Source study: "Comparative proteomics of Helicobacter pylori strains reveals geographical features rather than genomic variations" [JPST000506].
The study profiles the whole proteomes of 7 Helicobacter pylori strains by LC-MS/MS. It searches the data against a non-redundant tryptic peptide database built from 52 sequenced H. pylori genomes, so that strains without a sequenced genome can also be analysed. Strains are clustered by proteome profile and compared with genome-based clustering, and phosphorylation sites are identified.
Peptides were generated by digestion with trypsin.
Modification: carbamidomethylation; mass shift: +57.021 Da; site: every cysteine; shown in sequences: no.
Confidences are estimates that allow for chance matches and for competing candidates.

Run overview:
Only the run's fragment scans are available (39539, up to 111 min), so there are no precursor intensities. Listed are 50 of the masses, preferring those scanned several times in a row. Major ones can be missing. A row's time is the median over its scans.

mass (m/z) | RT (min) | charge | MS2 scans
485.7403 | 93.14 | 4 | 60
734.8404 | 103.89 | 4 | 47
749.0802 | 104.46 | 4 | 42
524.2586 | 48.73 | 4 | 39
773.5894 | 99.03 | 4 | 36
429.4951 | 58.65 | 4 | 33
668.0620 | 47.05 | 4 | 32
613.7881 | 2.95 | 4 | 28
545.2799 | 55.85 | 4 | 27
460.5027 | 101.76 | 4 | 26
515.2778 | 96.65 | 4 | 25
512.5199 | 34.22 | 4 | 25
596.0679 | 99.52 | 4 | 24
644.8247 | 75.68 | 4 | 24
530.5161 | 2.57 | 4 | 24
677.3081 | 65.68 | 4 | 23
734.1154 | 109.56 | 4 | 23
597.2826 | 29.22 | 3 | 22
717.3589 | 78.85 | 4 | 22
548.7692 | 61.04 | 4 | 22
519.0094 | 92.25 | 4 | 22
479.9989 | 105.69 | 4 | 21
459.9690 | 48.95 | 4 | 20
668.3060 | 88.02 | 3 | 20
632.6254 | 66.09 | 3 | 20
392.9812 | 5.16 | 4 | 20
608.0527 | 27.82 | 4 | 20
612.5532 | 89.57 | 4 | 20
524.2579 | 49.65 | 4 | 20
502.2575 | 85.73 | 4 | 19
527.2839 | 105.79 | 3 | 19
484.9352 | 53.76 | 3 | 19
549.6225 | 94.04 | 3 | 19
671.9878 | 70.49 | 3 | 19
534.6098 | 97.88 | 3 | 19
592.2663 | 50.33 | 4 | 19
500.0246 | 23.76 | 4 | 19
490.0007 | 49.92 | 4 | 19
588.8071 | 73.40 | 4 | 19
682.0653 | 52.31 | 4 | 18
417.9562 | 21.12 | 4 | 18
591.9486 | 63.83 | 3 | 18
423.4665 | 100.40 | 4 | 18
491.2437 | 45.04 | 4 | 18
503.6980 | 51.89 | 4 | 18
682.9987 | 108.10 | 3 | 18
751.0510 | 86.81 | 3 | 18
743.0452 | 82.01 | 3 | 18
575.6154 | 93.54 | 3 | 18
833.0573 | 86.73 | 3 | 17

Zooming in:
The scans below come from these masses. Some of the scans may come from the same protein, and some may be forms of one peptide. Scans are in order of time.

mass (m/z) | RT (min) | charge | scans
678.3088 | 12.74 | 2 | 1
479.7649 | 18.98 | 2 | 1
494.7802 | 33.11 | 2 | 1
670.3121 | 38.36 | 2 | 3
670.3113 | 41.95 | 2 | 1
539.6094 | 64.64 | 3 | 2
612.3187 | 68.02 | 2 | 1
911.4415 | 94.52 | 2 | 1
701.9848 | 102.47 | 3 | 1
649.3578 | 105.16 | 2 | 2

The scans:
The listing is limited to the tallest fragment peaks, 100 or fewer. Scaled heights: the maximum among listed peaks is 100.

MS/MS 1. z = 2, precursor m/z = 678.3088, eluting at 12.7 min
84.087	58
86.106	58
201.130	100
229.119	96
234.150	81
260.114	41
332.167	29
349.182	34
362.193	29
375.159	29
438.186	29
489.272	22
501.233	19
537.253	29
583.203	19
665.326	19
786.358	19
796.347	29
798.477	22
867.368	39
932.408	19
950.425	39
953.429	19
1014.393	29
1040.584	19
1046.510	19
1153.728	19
Peak identities: 234.150 y2; 349.182 y3; 537.253 y5; 665.326 y7; 796.347 y8; 867.368 y9; 1014.393 y10; 229.119 b2; 950.425 y10-CH4SO; 201.130 a2; 332.167 int(IM[+15.9949]A)
Best hit: DIIM[+15.9949]AMGASTDSK 0.99
From: Phosphopentomutase (deoB, A0ABD6QYG0)

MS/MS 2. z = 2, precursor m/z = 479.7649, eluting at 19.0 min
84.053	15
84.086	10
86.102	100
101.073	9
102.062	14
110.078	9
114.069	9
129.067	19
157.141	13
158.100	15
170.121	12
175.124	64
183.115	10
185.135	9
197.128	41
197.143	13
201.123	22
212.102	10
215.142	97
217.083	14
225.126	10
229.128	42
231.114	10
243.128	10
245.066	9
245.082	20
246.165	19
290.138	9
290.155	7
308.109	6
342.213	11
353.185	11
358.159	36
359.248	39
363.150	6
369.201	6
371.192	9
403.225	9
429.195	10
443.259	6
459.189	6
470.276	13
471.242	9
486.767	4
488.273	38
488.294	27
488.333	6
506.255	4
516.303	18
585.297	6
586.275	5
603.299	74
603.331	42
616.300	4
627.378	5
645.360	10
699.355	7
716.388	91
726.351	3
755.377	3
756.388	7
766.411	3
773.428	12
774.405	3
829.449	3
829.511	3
Peak identities: 175.124 y1; 246.165 y2; 359.248 y3; 488.273 y4; 603.299 y5; 716.388 y6; 829.449 y7; 243.128 b2; 471.242 b4; 229.128 y2-NH3; 342.213 y3-NH3; 470.276 y4-H2O; 585.297 y5-H2O; 586.275 y5-NH3; 699.355 y6-NH3; 225.126 b2-H2O; 766.411 b7-H2O; 215.142 a2; 358.159 int(LDE); 429.195 int(DEIA)
Best hit: EILDEIAR 0.99
From: Phosphopentomutase (deoB, A0ABD6QYG0)

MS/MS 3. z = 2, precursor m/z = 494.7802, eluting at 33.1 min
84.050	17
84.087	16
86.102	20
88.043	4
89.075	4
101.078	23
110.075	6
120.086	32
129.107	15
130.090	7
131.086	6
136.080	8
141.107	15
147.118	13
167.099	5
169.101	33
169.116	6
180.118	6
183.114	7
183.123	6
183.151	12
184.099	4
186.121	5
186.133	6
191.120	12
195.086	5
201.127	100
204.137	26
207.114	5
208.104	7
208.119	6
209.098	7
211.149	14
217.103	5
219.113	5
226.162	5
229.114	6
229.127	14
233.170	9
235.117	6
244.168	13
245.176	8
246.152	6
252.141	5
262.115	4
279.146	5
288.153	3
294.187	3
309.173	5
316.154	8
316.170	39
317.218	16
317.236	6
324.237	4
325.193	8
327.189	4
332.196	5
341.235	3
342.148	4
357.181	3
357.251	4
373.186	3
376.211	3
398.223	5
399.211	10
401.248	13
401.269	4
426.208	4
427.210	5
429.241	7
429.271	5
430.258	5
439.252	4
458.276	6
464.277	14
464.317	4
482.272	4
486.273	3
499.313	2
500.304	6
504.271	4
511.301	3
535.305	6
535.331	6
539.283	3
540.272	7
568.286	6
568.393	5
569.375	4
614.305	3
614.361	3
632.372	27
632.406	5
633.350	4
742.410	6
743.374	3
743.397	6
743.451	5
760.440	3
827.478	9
Peak identities: 147.118 y1; 204.137 y2; 317.218 y3; 464.277 y4; 535.331 y5; 632.372 y6; 760.440 y7; 229.114 b2; 357.181 b3; 129.107 y1-H2O; 130.090 y1-NH3; 186.121 y2-H2O; 743.397 y7-NH3; 88.043 a1; 201.127 a2; 486.273 parent-NH3^2+; 316.170 int(PAF); 332.196 int(AFL)
Best hit: DLQPAFLGK 0.99
From: Phosphopentomutase (deoB, A0ABD6QYG0)

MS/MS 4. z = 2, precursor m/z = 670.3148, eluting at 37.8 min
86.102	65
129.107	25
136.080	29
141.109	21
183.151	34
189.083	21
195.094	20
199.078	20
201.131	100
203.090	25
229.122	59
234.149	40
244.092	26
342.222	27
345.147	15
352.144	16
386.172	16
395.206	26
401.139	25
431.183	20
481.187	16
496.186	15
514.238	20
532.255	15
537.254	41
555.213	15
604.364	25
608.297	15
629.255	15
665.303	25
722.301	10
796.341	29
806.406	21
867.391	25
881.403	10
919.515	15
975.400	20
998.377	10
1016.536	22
Relative to scan 1, this peptide measures about 15.99 Da lighter. Shared peaks include that scan's b2, y2, y5 and y8.
Peak identities: 234.149 y2; 537.254 y5; 608.297 y6; 665.303 y7; 796.341 y8; 867.391 y9; 229.122 b2; 201.131 a2
Best hit: DIIMAMGASTDSK 0.99
From: Phosphopentomutase (deoB, A0ABD6QYG0)

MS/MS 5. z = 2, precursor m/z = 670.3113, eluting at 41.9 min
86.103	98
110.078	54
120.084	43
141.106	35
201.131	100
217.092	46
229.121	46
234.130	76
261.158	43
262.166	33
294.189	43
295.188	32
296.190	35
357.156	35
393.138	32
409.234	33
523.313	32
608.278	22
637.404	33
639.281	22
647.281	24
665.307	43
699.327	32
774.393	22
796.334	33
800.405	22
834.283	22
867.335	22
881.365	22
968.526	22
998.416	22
Same precursor as scan 4, but 4 min later. The peaks in common include that scan's b2, y7 and y8.
Peak identities: 608.278 y6; 665.307 y7; 796.334 y8; 998.416 y10; 229.121 b2; 647.281 y7-H2O
Best hit: DIIMAMGASTDSK 0.90
From: Phosphopentomutase (deoB, A0ABD6QYG0)

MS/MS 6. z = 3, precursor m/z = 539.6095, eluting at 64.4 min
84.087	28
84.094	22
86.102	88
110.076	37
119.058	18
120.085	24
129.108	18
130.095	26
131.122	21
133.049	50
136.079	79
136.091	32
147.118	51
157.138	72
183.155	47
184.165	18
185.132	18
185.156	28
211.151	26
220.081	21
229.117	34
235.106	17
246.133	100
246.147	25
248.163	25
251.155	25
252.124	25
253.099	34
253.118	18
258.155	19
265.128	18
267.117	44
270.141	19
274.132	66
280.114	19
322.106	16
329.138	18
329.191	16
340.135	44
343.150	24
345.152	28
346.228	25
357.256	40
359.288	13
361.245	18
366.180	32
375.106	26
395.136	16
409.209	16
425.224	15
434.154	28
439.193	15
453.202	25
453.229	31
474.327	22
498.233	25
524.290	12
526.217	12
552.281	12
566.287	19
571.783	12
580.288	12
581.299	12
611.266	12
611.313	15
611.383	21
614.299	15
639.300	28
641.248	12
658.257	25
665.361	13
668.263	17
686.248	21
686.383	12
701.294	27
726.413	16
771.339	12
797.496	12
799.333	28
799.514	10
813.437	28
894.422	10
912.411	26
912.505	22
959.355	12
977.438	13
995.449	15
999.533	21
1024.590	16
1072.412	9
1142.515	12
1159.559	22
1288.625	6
Peak identities: 147.118 y1; 248.163 y2; 361.245 y3; 474.327 y4; 611.383 y5; 726.413 y6; 813.437 y7; 912.505 y8; 999.533 y9; 1159.559 y10; 580.288 y10^2+; 185.132 b2; 345.152 b3; 1142.515 y10-NH3; 571.783 y10-NH3^2+; 157.138 a2
Best hit: ALCLCSVSDHLITK 0.99
From: Phosphopentomutase (deoB, A0ABD6QYG0)

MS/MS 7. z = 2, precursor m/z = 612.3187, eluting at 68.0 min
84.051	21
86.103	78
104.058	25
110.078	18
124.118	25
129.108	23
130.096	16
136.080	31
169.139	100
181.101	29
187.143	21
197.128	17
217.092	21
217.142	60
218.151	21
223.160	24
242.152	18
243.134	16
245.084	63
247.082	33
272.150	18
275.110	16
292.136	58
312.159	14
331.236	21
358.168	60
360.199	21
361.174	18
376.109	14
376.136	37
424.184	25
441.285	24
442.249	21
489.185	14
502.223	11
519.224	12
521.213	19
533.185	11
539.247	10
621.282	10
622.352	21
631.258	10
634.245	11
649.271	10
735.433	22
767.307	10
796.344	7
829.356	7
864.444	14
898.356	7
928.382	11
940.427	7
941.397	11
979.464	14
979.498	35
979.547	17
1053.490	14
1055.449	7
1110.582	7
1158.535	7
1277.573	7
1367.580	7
Peak identities: 218.151 y2; 331.236 y3; 622.352 y5; 735.433 y6; 864.444 y7; 979.498 y8; 1110.582 y9; 489.185 b4; 441.285 y4-H2O; 442.249 y4-NH3; 217.142 a2
Best hit: IMDEIYQIAK 0.99
From: ABC transporter ATP-binding protein (F7218_04130, A0A7K1P043)

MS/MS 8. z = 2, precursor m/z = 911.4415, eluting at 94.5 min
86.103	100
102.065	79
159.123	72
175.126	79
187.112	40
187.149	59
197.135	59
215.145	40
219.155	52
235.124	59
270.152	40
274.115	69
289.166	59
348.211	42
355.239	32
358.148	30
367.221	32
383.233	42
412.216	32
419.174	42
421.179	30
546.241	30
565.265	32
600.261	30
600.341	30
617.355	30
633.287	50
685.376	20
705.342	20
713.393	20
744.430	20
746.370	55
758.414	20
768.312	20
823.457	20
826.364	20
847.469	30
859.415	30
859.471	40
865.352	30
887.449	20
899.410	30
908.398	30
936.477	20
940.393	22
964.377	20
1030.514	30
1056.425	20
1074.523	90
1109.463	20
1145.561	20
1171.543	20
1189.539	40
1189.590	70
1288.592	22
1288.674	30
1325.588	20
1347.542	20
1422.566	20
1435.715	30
Peak identities: 175.126 y1; 289.166 y2; 633.287 y5; 746.370 y6; 859.471 y7; 1074.523 y9; 1288.674 y11; 1435.715 y12; 1189.590 b11; 1171.543 y10-H2O; 859.415 y15-NH3^2+
Best hit: SGEIFVDNTLLTNENR 0.99
From: ABC transporter ATP-binding protein (F7218_04130, A0A7K1P043)

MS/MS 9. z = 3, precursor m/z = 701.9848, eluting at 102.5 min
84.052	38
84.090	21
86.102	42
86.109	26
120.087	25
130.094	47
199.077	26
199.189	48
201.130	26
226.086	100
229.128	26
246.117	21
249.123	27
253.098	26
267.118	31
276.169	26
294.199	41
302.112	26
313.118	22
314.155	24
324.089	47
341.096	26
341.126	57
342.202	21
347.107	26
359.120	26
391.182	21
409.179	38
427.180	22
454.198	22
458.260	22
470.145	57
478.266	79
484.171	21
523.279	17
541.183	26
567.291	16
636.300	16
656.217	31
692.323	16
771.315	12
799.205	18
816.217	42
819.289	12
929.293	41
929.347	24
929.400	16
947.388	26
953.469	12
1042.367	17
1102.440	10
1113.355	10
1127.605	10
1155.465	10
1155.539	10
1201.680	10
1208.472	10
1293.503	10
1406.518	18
Peak identities: 478.266 y4; 947.388 y8; 1293.503 y11; 359.120 b3; 276.169 y2-H2O; 929.400 y8-H2O; 226.086 b2-H2O; 341.096 b3-H2O; 454.198 b4-H2O; 567.291 b5-H2O; 953.469 b8-H2O; 342.202 int(DLL); 347.107 int(CAD); 470.145 int(DHGC)
Best hit: ENDLLILCADHGCDPSFK 0.60
From: Phosphopentomutase (deoB, A0ABD6QYG0), if the peptide is right

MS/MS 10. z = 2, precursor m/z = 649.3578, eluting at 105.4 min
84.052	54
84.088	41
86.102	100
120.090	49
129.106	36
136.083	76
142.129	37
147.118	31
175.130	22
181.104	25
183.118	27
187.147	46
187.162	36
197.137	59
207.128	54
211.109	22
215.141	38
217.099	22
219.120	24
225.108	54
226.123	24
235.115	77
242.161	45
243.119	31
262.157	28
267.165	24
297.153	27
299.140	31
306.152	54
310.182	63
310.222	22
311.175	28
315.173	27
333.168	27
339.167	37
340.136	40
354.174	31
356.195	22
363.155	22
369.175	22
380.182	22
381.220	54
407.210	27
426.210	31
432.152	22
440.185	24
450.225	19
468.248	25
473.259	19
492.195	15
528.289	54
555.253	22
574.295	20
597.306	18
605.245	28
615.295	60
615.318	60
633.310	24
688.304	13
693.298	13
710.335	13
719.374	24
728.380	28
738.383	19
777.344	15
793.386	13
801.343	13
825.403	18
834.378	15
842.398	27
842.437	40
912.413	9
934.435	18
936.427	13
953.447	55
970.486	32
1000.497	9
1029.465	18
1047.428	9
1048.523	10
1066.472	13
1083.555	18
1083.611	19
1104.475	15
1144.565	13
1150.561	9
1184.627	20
Peak identities: 147.118 y1; 310.182 y2; 381.220 y3; 528.289 y4; 615.318 y5; 728.380 y6; 842.437 y7; 970.486 y8; 1083.611 y9; 1184.627 y10; 215.141 b2; 129.106 y1-H2O; 597.306 y5-H2O; 356.195 y6-NH3^2+; 825.403 y7-NH3; 953.447 y8-NH3; 197.137 b2-H2O; 310.222 b3-H2O; 187.147 a2; 297.153 int(NIS-H2O); 306.152 int(SFA); 315.173 int(NIS)
Best hit: ITLQNISFAYK 0.99
From: ABC transporter ATP-binding protein (F7218_04130, A0A7K1P043)

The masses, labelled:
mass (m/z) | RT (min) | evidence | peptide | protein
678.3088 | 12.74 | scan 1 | DIIM[+15.9949]AMGASTDSK | deoB
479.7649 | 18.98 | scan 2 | EILDEIAR | deoB
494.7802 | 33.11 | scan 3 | DLQPAFLGK | deoB
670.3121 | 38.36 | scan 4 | DIIMAMGASTDSK | deoB
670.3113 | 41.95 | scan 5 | DIIMAMGASTDSK | deoB
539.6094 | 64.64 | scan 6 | ALCLCSVSDHLITK | deoB
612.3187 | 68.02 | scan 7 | IMDEIYQIAK | ABC transporter ATP-binding protein (A0A7K1P043)
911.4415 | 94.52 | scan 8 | SGEIFVDNTLLTNENR | ABC transporter ATP-binding protein (A0A7K1P043)
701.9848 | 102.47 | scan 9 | ENDLLILCADHGCDPSFK (uncertain) | deoB, if the peptide is right
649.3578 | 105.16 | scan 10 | ITLQNISFAYK | ABC transporter ATP-binding protein (A0A7K1P043)

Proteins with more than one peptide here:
- Scans 1, 2, 3, 4, 5 and 6: 4 peptides of Phosphopentomutase (deoB, A0ABD6QYG0). These scans cover residues 129-136, 372-380, 515-527 and 609-622 of its 646 residues. Scan 9 may belong here too.
- Scans 7, 8 and 10: 3 peptides of ABC transporter ATP-binding protein (F7218_04130, A0A7K1P043). These scans cover residues 365-375, 419-434 and 538-547 of its 578 residues.